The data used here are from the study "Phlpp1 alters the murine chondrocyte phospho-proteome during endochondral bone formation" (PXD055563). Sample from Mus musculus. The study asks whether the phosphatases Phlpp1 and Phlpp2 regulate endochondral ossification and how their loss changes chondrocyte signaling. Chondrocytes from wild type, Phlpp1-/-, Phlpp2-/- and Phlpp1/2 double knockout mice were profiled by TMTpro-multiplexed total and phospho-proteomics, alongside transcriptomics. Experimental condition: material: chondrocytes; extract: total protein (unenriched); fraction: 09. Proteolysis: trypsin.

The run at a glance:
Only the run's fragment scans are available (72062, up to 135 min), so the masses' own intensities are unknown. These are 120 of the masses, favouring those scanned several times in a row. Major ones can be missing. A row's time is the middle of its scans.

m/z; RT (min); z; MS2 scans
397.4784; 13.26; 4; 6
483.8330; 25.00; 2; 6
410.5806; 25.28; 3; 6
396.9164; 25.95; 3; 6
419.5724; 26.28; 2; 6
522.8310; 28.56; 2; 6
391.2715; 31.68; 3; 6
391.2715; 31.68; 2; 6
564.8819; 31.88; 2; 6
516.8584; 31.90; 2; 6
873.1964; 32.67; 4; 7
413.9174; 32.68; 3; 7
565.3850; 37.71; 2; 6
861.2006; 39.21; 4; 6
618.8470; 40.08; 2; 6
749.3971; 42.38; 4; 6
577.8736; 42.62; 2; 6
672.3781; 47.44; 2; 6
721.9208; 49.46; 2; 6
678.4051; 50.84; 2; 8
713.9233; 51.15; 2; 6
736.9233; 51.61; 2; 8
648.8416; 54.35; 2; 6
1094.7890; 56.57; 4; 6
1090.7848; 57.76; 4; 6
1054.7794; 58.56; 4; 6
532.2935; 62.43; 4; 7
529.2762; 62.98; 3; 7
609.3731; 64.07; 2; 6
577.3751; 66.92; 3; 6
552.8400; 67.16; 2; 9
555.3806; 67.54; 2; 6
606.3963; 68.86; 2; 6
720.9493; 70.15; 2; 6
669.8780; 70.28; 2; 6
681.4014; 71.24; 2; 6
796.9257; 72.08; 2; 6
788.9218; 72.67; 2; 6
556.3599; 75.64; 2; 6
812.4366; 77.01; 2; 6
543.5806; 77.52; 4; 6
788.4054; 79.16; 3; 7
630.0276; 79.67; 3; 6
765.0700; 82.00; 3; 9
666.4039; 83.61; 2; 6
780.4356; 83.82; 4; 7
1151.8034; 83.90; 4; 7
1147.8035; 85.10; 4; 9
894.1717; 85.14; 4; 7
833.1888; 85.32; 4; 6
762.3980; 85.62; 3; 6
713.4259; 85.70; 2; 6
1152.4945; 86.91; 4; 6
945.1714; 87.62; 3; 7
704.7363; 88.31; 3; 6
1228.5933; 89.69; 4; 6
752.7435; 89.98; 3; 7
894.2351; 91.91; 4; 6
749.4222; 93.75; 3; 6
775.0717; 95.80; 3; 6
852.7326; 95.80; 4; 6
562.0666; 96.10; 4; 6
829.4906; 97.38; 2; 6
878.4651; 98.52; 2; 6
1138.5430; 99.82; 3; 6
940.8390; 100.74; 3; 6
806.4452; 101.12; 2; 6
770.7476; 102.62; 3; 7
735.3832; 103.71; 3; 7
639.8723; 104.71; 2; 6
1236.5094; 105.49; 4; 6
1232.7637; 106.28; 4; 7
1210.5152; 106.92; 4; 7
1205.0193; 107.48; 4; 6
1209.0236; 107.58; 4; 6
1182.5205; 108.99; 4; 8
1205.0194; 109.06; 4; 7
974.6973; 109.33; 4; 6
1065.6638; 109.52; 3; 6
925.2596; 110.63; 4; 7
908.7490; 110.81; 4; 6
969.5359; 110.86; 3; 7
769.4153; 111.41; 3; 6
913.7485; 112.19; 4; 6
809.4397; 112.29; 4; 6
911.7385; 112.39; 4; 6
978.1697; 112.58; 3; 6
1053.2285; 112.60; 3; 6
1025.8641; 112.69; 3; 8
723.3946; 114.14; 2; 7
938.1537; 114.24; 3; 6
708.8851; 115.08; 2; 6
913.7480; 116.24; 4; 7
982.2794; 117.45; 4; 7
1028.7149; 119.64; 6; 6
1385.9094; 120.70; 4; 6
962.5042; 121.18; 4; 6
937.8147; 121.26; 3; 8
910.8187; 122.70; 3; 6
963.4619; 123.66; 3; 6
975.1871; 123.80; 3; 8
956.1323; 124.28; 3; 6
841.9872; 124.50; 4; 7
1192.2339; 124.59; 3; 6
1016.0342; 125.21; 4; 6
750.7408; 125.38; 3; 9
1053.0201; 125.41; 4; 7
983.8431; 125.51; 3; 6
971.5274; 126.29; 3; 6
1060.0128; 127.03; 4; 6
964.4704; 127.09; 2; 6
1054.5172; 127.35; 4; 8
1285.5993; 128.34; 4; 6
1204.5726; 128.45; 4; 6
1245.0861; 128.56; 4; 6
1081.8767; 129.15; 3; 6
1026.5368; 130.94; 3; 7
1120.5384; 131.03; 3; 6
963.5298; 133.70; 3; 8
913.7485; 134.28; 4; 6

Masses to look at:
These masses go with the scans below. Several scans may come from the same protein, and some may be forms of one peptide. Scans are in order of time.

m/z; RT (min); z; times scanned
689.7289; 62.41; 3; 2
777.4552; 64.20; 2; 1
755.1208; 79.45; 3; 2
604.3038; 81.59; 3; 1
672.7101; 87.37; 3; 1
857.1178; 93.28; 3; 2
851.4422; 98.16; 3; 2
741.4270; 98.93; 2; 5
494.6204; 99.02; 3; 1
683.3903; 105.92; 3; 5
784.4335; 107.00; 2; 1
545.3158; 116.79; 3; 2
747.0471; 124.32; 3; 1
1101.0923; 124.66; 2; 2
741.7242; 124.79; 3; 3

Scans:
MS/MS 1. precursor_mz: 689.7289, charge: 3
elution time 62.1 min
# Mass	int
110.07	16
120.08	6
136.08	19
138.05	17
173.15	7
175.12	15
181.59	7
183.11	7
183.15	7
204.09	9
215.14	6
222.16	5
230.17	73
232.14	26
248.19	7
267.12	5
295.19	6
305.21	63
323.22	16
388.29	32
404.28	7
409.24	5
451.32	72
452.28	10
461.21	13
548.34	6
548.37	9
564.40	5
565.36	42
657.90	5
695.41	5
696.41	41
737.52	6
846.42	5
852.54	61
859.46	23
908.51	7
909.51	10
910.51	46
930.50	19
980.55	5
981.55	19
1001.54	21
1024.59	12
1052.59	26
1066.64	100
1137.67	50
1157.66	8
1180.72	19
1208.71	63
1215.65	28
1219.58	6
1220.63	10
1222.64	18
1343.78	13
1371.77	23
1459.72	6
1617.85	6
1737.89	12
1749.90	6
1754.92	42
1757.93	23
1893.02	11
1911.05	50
Peptide call: [TMTpro]-K[TMTpro]DVDAAYMNK[TMTpro], 0.99
Peak annotations: 136.08 immonium Y | 305.21 cleaved tag | 451.32 y(1) | 548.34 y(2)-NH3 | 565.36 y(2) | 696.41 y(3) | 737.52 b(1) | 852.54 b(2) | 859.46 y(4) | 930.50 y(5) | 1001.54 y(6) | 1066.64 b(4) | 1137.67 b(5) | 1180.72 a(6) | 1208.71 b(6) | 1343.78 a(7) | 1371.77 b(7)

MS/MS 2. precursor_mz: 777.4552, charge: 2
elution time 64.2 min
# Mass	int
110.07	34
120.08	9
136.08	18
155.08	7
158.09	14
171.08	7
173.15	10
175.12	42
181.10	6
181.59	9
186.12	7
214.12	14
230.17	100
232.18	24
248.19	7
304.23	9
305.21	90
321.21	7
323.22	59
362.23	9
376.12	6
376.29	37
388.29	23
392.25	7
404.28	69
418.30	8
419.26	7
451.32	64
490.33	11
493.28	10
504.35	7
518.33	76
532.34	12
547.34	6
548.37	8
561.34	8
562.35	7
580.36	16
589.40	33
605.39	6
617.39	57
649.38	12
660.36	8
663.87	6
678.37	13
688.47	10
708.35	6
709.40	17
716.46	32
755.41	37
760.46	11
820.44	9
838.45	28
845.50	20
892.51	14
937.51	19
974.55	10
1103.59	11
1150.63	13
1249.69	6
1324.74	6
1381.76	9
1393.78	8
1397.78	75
Peptide call: [TMTpro]-VNVVEQ[Deamidated]EK[TMTpro], 0.99
Peak annotations: 305.21 cleaved tag | 376.29 a(1) | 404.28 b(1) | 451.32 y(1) | 490.33 a(2) | 518.33 b(2) | 562.35 y(2)-H2O | 580.36 y(2) | 589.40 a(3) | 617.39 b(3) | 688.47 a(4) | 709.40 y(3) | 716.46 b(4) | 820.44 y(4)-H2O | 838.45 y(4) | 845.50 b(5) | 937.51 y(5) | 974.55 b(6) | 1103.59 b(7) | 1150.63 y(7)

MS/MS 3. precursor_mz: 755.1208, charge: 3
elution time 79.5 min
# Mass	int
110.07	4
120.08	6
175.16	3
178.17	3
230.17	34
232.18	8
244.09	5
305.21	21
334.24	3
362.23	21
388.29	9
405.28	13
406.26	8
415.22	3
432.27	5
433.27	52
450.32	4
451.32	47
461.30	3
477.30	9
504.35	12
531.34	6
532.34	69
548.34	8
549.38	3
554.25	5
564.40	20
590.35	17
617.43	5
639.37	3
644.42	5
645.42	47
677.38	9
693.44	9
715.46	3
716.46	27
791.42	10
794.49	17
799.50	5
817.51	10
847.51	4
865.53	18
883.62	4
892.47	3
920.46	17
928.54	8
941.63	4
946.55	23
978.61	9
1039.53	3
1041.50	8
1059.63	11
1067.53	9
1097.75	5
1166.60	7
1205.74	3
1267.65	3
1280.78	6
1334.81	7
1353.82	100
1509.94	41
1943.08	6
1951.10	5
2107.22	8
Peptide call: [TMTpro]-TAAENEFVTLK[TMTpro]K[TMTpro], 0.99
Peak annotations: 120.08 immonium F | 305.21 cleaved tag | 406.26 b(1) | 451.32 y(1) | 477.30 b(2) | 548.34 b(3) | 549.38 y(4)²⁺ | 677.38 b(4) | 791.42 b(5) | 883.62 y(2) | 892.47 a(6) | 920.46 b(6) | 1039.53 a(7) | 1067.53 b(7) | 1097.75 y(4) | 1166.60 b(8) | 1267.65 b(9)
Probable co-eluting peptide: [TMTpro]-GAVIATELK[TMTpro], 2+, precursor 755.48. Ions: 433.27 b(2) | 532.34 b(3) | 564.40 y(2) | 645.42 b(4) | 693.44 y(3) | 716.46 b(5) | 794.49 y(4) | 817.51 b(6) | 865.53 y(5) | 946.55 b(7) | 978.61 y(6) | 1059.63 b(8)

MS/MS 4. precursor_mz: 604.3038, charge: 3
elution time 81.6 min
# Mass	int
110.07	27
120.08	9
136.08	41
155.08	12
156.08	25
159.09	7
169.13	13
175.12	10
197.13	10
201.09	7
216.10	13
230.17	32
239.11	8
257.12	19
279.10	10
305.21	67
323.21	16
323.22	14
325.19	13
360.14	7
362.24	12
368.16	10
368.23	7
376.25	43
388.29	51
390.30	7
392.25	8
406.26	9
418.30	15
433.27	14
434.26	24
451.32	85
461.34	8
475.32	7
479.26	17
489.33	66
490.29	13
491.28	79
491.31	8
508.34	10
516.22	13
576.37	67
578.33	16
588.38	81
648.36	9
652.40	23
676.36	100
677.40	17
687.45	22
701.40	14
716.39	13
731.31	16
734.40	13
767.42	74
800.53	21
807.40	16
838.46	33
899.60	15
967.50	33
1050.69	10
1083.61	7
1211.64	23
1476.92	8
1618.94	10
Peptide call: [TMTpro]-ALYDAELSQMQTH, 0.99
Peak annotations: 110.07 immonium H | 136.08 immonium Y | 156.08 y(1) | 239.11 y(2)-H2O | 257.12 y(2) | 305.21 cleaved tag | 368.16 y(3)-NH3 | 376.25 b(1) | 461.34 a(2) | 489.33 b(2) | 516.22 y(4) | 652.40 b(3) | 731.31 y(6) | 767.42 b(4) | 838.46 b(5) | 967.50 b(6)

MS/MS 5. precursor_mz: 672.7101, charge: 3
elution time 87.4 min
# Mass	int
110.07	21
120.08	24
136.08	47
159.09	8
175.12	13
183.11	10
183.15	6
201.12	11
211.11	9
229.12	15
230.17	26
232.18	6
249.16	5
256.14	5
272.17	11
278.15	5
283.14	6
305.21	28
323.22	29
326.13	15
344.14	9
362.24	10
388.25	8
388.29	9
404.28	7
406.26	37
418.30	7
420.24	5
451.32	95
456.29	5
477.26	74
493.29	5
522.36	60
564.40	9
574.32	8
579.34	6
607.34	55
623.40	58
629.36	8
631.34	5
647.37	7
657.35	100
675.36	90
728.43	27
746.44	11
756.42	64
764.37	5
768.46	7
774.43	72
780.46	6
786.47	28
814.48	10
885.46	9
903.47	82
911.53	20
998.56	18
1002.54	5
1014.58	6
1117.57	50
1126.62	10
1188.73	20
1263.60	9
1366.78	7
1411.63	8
Peptide call: [TMTpro]-GN[Deamidated]PTVEVDLYTAK[TMTpro], 0.99
Peak annotations: 136.08 immonium Y | 183.11 internal-TV-H2O | 201.12 internal-TV | 211.11 internal-VE-H2O | 229.12 internal-VE | 305.21 cleaved tag | 326.13 internal-EVD-H2O | 344.14 internal-EVD | 362.24 b(1) | 451.32 y(1) | 477.26 b(2) | 522.36 y(2) | 574.32 b(3) | 623.40 y(3) | 647.37 a(4) | 657.35 b(4)-H2O | 675.36 b(4) | 746.44 a(5) | 756.42 b(5)-H2O | 768.46 y(4)-H2O | 774.43 b(5) | 786.47 y(4) | 885.46 b(6)-H2O | 903.47 b(6) | 1002.54 b(7) | 1014.58 y(6) | 1117.57 b(8)

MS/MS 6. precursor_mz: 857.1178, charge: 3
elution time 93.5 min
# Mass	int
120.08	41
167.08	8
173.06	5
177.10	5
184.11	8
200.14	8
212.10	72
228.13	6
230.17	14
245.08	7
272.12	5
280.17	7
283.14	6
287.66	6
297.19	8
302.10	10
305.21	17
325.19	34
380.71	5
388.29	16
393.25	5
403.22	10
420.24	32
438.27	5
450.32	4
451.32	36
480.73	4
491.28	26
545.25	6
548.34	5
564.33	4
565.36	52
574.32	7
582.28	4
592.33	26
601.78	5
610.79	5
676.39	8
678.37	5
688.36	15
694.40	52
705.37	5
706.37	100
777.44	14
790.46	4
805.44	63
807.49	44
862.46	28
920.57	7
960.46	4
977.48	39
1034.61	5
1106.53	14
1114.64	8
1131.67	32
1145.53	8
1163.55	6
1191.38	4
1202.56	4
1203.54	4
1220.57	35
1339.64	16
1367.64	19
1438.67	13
Peptide call: [TMTpro]-DATNVGDEGGFAPNILENK[TMTpro], 0.99
Peak annotations: 120.08 immonium F | 173.06 internal-GD | 184.11 internal-PN-CO | 200.14 internal-NI-CO | 212.10 internal-PN | 228.13 internal-NI | 245.08 internal-DE | 272.12 internal-VGD | 283.14 internal-APN | 302.10 internal-GDE | 305.21 cleaved tag | 325.19 internal-PNI | 420.24 b(1) | 438.27 internal-PNIL | 451.32 y(1) | 491.28 b(2) | 548.34 y(2)-NH3 | 564.33 a(3) | 565.36 y(2) | 574.32 b(3)-H2O | 592.33 b(3) | 676.39 y(3)-H2O | 678.37 a(4) | 688.36 b(4)-H2O | 694.40 y(3) | 706.37 b(4) | 777.44 a(5) | 790.46 y(4)-NH3 | 805.44 b(5) | 807.49 y(4) | 862.46 b(6) | 920.57 y(5) | 960.46 b(7)-NH3 | 977.48 b(7) | 1034.61 y(6) | 1106.53 b(8) | 1114.64 y(7)-NH3 | 1131.67 y(7) | 1145.53 b(9)-H2O | 1163.55 b(9) | 1202.56 b(10)-H2O | 1203.54 b(10)-NH3 | 1220.57 b(10) | 1339.64 a(11) | 1367.64 b(11) | 1438.67 b(12)

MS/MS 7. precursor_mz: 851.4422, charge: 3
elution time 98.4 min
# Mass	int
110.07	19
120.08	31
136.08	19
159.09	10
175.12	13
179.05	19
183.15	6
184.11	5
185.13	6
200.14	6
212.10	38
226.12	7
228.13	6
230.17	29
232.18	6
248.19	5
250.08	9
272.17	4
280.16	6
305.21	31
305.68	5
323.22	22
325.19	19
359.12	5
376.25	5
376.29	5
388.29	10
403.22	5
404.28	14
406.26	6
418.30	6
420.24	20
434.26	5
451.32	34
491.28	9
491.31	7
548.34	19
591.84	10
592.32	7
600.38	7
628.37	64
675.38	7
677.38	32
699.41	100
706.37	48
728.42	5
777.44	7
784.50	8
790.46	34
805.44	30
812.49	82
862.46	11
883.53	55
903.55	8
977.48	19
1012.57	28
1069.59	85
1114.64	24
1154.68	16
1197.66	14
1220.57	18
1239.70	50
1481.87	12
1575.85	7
Compared with scan 6, the neutral mass is about 17.03 Da lighter. Shared peaks include that scan's b(2), b(3), b(4), b(5), b(6), b(7), b(10) and y(1). Moved by the same mass: scan 6's y(2) to 548.34, y(3) to 677.38, y(4) to 790.46, y(5) to 903.55, y(7) to 1114.64.
Peptide call: [TMTpro]-DATNVGDEGGFAPNILEN[Ammonia-loss]K[TMTpro], 0.75
Peak annotations: 120.08 immonium F | 305.21 cleaved tag | 325.19 internal-PNI | 359.12 internal-GDEG | 420.24 b(1) | 451.32 y(1) | 491.28 b(2) | 548.34 y(2) | 592.32 b(3) | 677.38 y(3) | 706.37 b(4) | 777.44 a(5) | 790.46 y(4) | 805.44 b(5) | 862.46 b(6) | 903.55 y(5) | 977.48 b(7) | 1114.64 y(7) | 1220.57 b(10)

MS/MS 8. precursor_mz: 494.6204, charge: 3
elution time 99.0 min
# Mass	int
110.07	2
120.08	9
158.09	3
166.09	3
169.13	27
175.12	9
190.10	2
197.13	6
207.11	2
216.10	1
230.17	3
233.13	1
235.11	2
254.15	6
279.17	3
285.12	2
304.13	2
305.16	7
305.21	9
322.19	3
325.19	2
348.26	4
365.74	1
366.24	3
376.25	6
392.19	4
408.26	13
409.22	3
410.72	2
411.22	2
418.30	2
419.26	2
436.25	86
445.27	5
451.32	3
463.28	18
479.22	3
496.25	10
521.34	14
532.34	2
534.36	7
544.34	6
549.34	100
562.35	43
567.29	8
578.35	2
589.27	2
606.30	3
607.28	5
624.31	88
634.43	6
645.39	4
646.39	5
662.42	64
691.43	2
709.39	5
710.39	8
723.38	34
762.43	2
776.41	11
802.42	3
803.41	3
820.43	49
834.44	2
Peptide call: [TMTpro]-MILPVGASSFR, 0.99
Peak annotations: 120.08 immonium F | 158.09 y(1)-NH3 | 169.13 internal-PV-CO | 175.12 y(1) | 197.13 internal-PV | 207.11 internal-SF-CO | 216.10 internal-GAS | 235.11 internal-SF | 254.15 internal-PVG | 305.16 y(2)-NH3 | 305.21 cleaved tag | 322.19 y(2) | 325.19 internal-PVGA | 392.19 y(3)-NH3 | 408.26 a(1) | 409.22 y(3) | 410.72 y(8)²⁺ | 436.25 b(1) | 479.22 y(4)-NH3 | 496.25 y(4) | 521.34 a(2) | 549.34 b(2) | 567.29 y(5) | 606.30 y(6)-H2O | 607.28 y(6)-NH3 | 624.31 y(6) | 634.43 a(3) | 662.42 b(3) | 723.38 y(7) | 802.42 y(8)-H2O | 803.41 y(8)-NH3 | 820.43 y(8)

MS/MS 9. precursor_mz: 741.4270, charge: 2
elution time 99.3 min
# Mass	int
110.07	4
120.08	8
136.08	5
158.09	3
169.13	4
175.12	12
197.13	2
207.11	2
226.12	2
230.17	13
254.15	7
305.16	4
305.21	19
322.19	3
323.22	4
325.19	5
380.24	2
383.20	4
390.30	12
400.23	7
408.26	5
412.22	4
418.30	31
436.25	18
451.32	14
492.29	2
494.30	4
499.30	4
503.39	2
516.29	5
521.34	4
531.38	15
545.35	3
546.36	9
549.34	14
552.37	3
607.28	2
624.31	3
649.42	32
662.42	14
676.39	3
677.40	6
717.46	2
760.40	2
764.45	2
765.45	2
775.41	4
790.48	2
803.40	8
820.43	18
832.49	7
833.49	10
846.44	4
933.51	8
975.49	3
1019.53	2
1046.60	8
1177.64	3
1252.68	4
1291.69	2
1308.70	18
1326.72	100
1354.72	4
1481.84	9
The same neutral mass as scan 8, at another charge and at about the same time. Shared peaks include that scan's b(1), b(2), b(3), y(1), y(2), y(6) and y(8).
Peptide call: [TMTpro]-MILPVGASSFR, 0.99
Peak annotations: 120.08 immonium F | 158.09 y(1)-NH3 | 175.12 y(1) | 254.15 internal-PVG | 305.16 y(2)-NH3 | 305.21 cleaved tag | 322.19 y(2) | 325.19 internal-PVGA | 408.26 a(1) | 412.22 internal-PVGAS | 436.25 b(1) | 521.34 a(2) | 549.34 b(2) | 607.28 y(6)-NH3 | 624.31 y(6) | 662.42 b(3) | 803.40 y(8)-NH3 | 820.43 y(8) | 933.51 y(9) | 1046.60 y(10) | 1481.84 p

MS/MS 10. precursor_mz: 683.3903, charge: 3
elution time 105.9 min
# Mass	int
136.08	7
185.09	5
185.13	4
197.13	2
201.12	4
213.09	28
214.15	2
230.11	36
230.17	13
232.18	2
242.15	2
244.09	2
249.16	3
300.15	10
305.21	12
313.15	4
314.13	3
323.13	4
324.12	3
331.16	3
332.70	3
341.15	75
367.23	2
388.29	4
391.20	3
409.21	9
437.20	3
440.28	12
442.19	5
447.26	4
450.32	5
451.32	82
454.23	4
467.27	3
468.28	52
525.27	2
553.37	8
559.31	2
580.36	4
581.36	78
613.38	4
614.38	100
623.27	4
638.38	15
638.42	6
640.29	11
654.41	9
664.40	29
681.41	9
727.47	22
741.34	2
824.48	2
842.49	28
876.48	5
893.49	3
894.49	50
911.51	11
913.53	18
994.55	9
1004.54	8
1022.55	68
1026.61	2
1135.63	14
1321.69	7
Peptide call: [TMTpro]-YITPDQLADLYK[TMTpro], 0.99
Peak annotations: 136.08 immonium Y | 185.09 internal-PD-CO | 185.13 internal-LA | 213.09 internal-PD | 214.15 internal-QL-CO | 242.15 internal-QL | 244.09 internal-DQ | 300.15 internal-LAD | 305.21 cleaved tag | 314.13 internal-TPD | 341.15 internal-PDQ | 440.28 a(1) | 442.19 internal-TPDQ | 451.32 y(1) | 454.23 internal-PDQL | 468.28 b(1) | 525.27 internal-PDQLA | 553.37 a(2) | 581.36 b(2) | 614.38 y(2) | 640.29 internal-PDQLAD | 654.41 a(3) | 664.40 b(3)-H2O | 727.47 y(3) | 824.48 y(4)-H2O | 842.49 y(4) | 876.48 b(5)-H2O | 894.49 b(5) | 913.53 y(5) | 994.55 a(6) | 1004.54 b(6)-H2O | 1022.55 b(6) | 1026.61 y(6) | 1135.63 b(7) | 1321.69 b(9)

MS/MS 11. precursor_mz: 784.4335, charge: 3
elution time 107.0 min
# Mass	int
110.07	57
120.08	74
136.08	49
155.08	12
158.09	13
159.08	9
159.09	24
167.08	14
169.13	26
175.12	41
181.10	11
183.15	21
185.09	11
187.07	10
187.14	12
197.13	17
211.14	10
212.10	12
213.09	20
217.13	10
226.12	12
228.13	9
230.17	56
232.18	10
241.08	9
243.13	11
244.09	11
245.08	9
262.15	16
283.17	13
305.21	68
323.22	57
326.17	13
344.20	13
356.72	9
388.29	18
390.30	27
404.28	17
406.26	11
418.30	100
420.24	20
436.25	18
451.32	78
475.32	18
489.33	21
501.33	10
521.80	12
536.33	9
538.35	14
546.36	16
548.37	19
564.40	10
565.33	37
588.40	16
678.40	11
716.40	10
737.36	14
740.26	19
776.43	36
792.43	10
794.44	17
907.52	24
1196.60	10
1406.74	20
Peptide call: [TMTpro]-RQNLEPLFEQYINNLR, 0.40
Peak annotations: 120.08 immonium F | 136.08 immonium Y | 158.09 y(1)-NH3 | 175.12 y(1) | 305.21 cleaved tag | 521.80 b(6)²⁺ | 716.40 b(9)²⁺ | 792.43 y(6) | 1196.60 y(9) | 1406.74 y(11)

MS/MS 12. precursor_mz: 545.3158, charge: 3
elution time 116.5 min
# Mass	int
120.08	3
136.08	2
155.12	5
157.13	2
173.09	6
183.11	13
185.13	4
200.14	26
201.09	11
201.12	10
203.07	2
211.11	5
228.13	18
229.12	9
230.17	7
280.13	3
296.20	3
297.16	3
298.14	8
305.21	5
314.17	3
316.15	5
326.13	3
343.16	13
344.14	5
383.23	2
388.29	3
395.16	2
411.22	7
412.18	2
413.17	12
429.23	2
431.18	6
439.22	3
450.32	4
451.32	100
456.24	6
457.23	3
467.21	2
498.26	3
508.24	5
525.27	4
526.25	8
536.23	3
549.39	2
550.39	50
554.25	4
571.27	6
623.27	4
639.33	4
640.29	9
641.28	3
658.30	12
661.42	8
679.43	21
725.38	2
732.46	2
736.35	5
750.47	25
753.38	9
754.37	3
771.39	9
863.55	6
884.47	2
Peptide call: NLDLDSIIAEVK[TMTpro], 0.99
Peak annotations: 157.13 internal-IA-CO | 173.09 internal-AE-CO | 183.11 internal-SI-H2O | 185.13 internal-IA | 200.14 a(2) | 201.09 internal-AE | 201.12 internal-SI | 203.07 internal-DS | 211.11 b(2)-NH3 | 228.13 b(2) | 229.12 internal-LD | 298.14 internal-LDS-H2O | 305.21 cleaved tag | 314.17 internal-IAE | 316.15 internal-LDS | 326.13 b(3)-NH3 | 343.16 b(3) | 344.14 internal-DLD | 429.23 internal-LDSI | 431.18 internal-DLDS | 439.22 b(4)-NH3 | 451.32 y(1) | 456.24 b(4) | 457.23 internal-LDLD | 550.39 y(2) | 554.25 b(5)-NH3 | 571.27 b(5) | 640.29 b(6)-H2O | 641.28 b(6)-NH3 | 658.30 b(6) | 661.42 y(3)-H2O | 679.43 y(3) | 732.46 y(4)-H2O | 750.47 y(4) | 753.38 b(7)-H2O | 754.37 b(7)-NH3 | 771.39 b(7) | 863.55 y(5) | 884.47 b(8)

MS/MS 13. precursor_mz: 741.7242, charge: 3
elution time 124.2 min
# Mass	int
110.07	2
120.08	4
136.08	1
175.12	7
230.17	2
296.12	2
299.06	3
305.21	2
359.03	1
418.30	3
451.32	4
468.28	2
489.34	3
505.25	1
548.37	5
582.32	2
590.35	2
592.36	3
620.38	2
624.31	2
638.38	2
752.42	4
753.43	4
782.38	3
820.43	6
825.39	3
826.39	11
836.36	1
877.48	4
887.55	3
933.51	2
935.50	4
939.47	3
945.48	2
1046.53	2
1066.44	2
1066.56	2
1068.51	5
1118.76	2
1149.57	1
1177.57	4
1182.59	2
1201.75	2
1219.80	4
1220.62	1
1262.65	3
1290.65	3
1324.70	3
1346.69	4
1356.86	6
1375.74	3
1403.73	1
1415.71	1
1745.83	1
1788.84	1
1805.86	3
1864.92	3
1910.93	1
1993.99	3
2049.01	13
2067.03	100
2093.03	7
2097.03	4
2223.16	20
Relative to scan 9, this peptide measures about 741.31 Da heavier. Shared peaks include scan 9's y(1), y(6), y(8) and y(9). Shifted by that mass: scan 9's b(1) to 1177.57 (b(7) here), b(2) to 1290.65 (b(8) here), b(3) to 1403.73 (b(9) here).
Peptide call: [TMTpro]-LAMQEFMILPVGASSFR with a sodium ion in place of a proton (+21.982 Da); the site is not settled, 0.90
Peak annotations: 120.08 immonium F | 175.12 y(1) | 305.21 cleaved tag | 418.30 b(1) | 489.34 b(2) | 620.38 b(3) | 624.31 y(6) | 820.43 y(8) | 933.51 y(9) | 1046.53 b(6) | 1149.57 a(7) | 1177.57 b(7) | 1262.65 a(8) | 1290.65 b(8) | 1324.70 y(12) | 1375.74 a(9) | 1403.73 b(9) | 1788.84 y(16)-NH3 | 1805.86 y(16) | 2223.16 p

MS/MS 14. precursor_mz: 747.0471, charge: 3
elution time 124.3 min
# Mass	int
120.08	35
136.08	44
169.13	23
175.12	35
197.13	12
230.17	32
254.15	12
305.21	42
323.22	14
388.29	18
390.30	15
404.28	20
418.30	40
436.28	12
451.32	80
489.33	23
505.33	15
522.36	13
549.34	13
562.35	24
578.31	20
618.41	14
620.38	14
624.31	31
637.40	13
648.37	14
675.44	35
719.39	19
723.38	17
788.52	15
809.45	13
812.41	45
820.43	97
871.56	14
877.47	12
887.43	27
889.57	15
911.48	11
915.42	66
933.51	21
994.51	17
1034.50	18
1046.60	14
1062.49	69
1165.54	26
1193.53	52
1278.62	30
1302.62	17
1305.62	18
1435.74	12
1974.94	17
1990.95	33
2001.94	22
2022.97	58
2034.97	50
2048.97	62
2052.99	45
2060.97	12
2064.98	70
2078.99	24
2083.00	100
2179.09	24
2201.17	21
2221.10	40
Against scan 13, this peptide measures about 15.97 Da heavier. Recurring here: that scan's b(1), b(2), b(3), y(1), y(6), y(8) and y(9). Moved by the same mass: scan 13's b(6) to 1062.49, b(7) to 1193.53.
Peptide call: [TMTpro]-LAMQEFMILPVGASSFR and a calcium ion in place of two protons (+37.947 Da), position not fixed by the fragments, 0.90
Peak annotations: 120.08 immonium F | 175.12 y(1) | 254.15 internal-PVG | 305.21 cleaved tag | 390.30 a(1) | 418.30 b(1) | 489.33 b(2) | 620.38 b(3) | 624.31 y(6) | 723.38 y(7) | 820.43 y(8) | 887.43 a(5) | 915.42 b(5) | 933.51 y(9) | 1034.50 a(6) | 1046.60 y(10) | 1062.49 b(6) | 1165.54 a(7) | 1193.53 b(7)

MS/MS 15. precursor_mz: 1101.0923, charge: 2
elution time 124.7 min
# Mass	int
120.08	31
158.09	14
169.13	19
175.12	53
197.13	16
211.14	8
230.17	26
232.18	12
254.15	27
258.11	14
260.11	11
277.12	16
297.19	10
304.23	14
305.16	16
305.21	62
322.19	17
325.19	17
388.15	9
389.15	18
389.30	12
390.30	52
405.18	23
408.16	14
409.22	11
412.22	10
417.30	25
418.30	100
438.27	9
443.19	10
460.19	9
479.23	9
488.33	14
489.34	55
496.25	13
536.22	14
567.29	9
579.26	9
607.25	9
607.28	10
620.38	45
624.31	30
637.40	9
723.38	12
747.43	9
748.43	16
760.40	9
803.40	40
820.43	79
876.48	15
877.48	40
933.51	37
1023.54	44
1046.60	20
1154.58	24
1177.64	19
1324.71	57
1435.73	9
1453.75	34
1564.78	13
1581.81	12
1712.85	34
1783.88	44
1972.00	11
Relative to scan 13, the neutral mass is about 21.98 Da lighter. The peaks in common include that scan's b(1), b(2), b(3), y(1), y(6), y(8), y(9) and y(12). Moved by the same mass: that scan's y(16) to 1783.88.
Peptide call: [TMTpro]-LAMQEFMILPVGASSFR, 0.99
Peak annotations: 120.08 immonium F | 158.09 y(1)-NH3 | 169.13 internal-PV-CO | 175.12 y(1) | 197.13 internal-PV | 211.14 internal-LP | 254.15 internal-PVG | 258.11 internal-QE | 260.11 internal-MQ | 277.12 internal-EF | 305.16 y(2)-NH3 | 305.21 cleaved tag | 322.19 y(2) | 325.19 internal-PVGA | 389.15 internal-MQE | 390.30 a(1) | 405.18 internal-QEF | 408.16 internal-EFM | 409.22 y(3) | 412.22 internal-PVGAS | 418.30 b(1) | 460.19 internal-AMQE | 479.23 y(4)-NH3 | 489.34 b(2) | 496.25 y(4) | 536.22 internal-MQEF | 567.29 y(5) | 607.28 y(6)-NH3 | 620.38 b(3) | 624.31 y(6) | 723.38 y(7) | 748.43 b(4) | 803.40 y(8)-NH3 | 820.43 y(8) | 877.48 b(5) | 933.51 y(9) | 1046.60 y(10) | 1177.64 y(11) | 1324.71 y(12) | 1435.73 y(13)-H2O | 1453.75 y(13) | 1564.78 y(14)-NH3 | 1581.81 y(14) | 1712.85 y(15) | 1783.88 y(16)

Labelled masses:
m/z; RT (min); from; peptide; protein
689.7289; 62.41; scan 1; [TMTpro]-K[TMTpro]DVDAAYMNK[TMTpro]; KRT6B of Homo sapiens (or a close relative), a contaminant
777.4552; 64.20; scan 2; [TMTpro]-VNVVEQ[Deamidated]EK[TMTpro]; Eno1
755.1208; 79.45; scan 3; [TMTpro]-TAAENEFVTLK[TMTpro]K[TMTpro]; KRT6B of Homo sapiens (or a close relative), a contaminant
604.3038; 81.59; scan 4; [TMTpro]-ALYDAELSQMQTH; KRT6B of Homo sapiens (or a close relative), a contaminant
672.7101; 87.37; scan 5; [TMTpro]-GN[Deamidated]PTVEVDLYTAK[TMTpro]; Eno1 (or a close relative)
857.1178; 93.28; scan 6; [TMTpro]-DATNVGDEGGFAPNILENK[TMTpro]; Eno1
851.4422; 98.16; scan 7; [TMTpro]-DATNVGDEGGFAPNILEN[Ammonia-loss]K[TMTpro] (uncertain); Eno1, if the peptide is right
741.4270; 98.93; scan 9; [TMTpro]-MILPVGASSFR; Eno1
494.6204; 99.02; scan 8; [TMTpro]-MILPVGASSFR; Eno1
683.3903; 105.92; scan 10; [TMTpro]-YITPDQLADLYK[TMTpro]; Eno1
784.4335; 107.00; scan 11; [TMTpro]-RQNLEPLFEQYINNLR (only a guess); KRT6B of Homo sapiens (or a close relative), a contaminant, if the peptide is right
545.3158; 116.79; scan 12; NLDLDSIIAEVK[TMTpro]; KRT6B of Homo sapiens (or a close relative), a contaminant
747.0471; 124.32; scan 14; [TMTpro]-LAMQEFMILPVGASSFR with a calcium ion in place of two protons (+37.947 Da) (unlocalised); Eno1
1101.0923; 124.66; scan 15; [TMTpro]-LAMQEFMILPVGASSFR; Eno1
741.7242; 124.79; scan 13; [TMTpro]-LAMQEFMILPVGASSFR, carrying a sodium ion in place of a proton (+21.982 Da) at an undetermined site; Eno1

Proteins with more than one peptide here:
- Scans 1, 3, 4 and 12: 4 peptides of Keratin, type II cytoskeletal 6B (KRT6B, P04259, Homo sapiens), a common contaminant. These scans cover residues 261-281, 300-312 and 327-338 of its 564 residues. 1 of the peptides could also come from a close relative. Scan 11 may belong here too.
- Scans 2, 5, 6, 8, 9, 10, 13, 14 and 15: 6 peptides of Alpha-enolase (Eno1, P17182). These scans cover residues 16-28, 82-89, 163-179, 203-221 and 270-281 of its 434 residues. 1 of the peptides could also come from a close relative. Scan 7 may belong here too.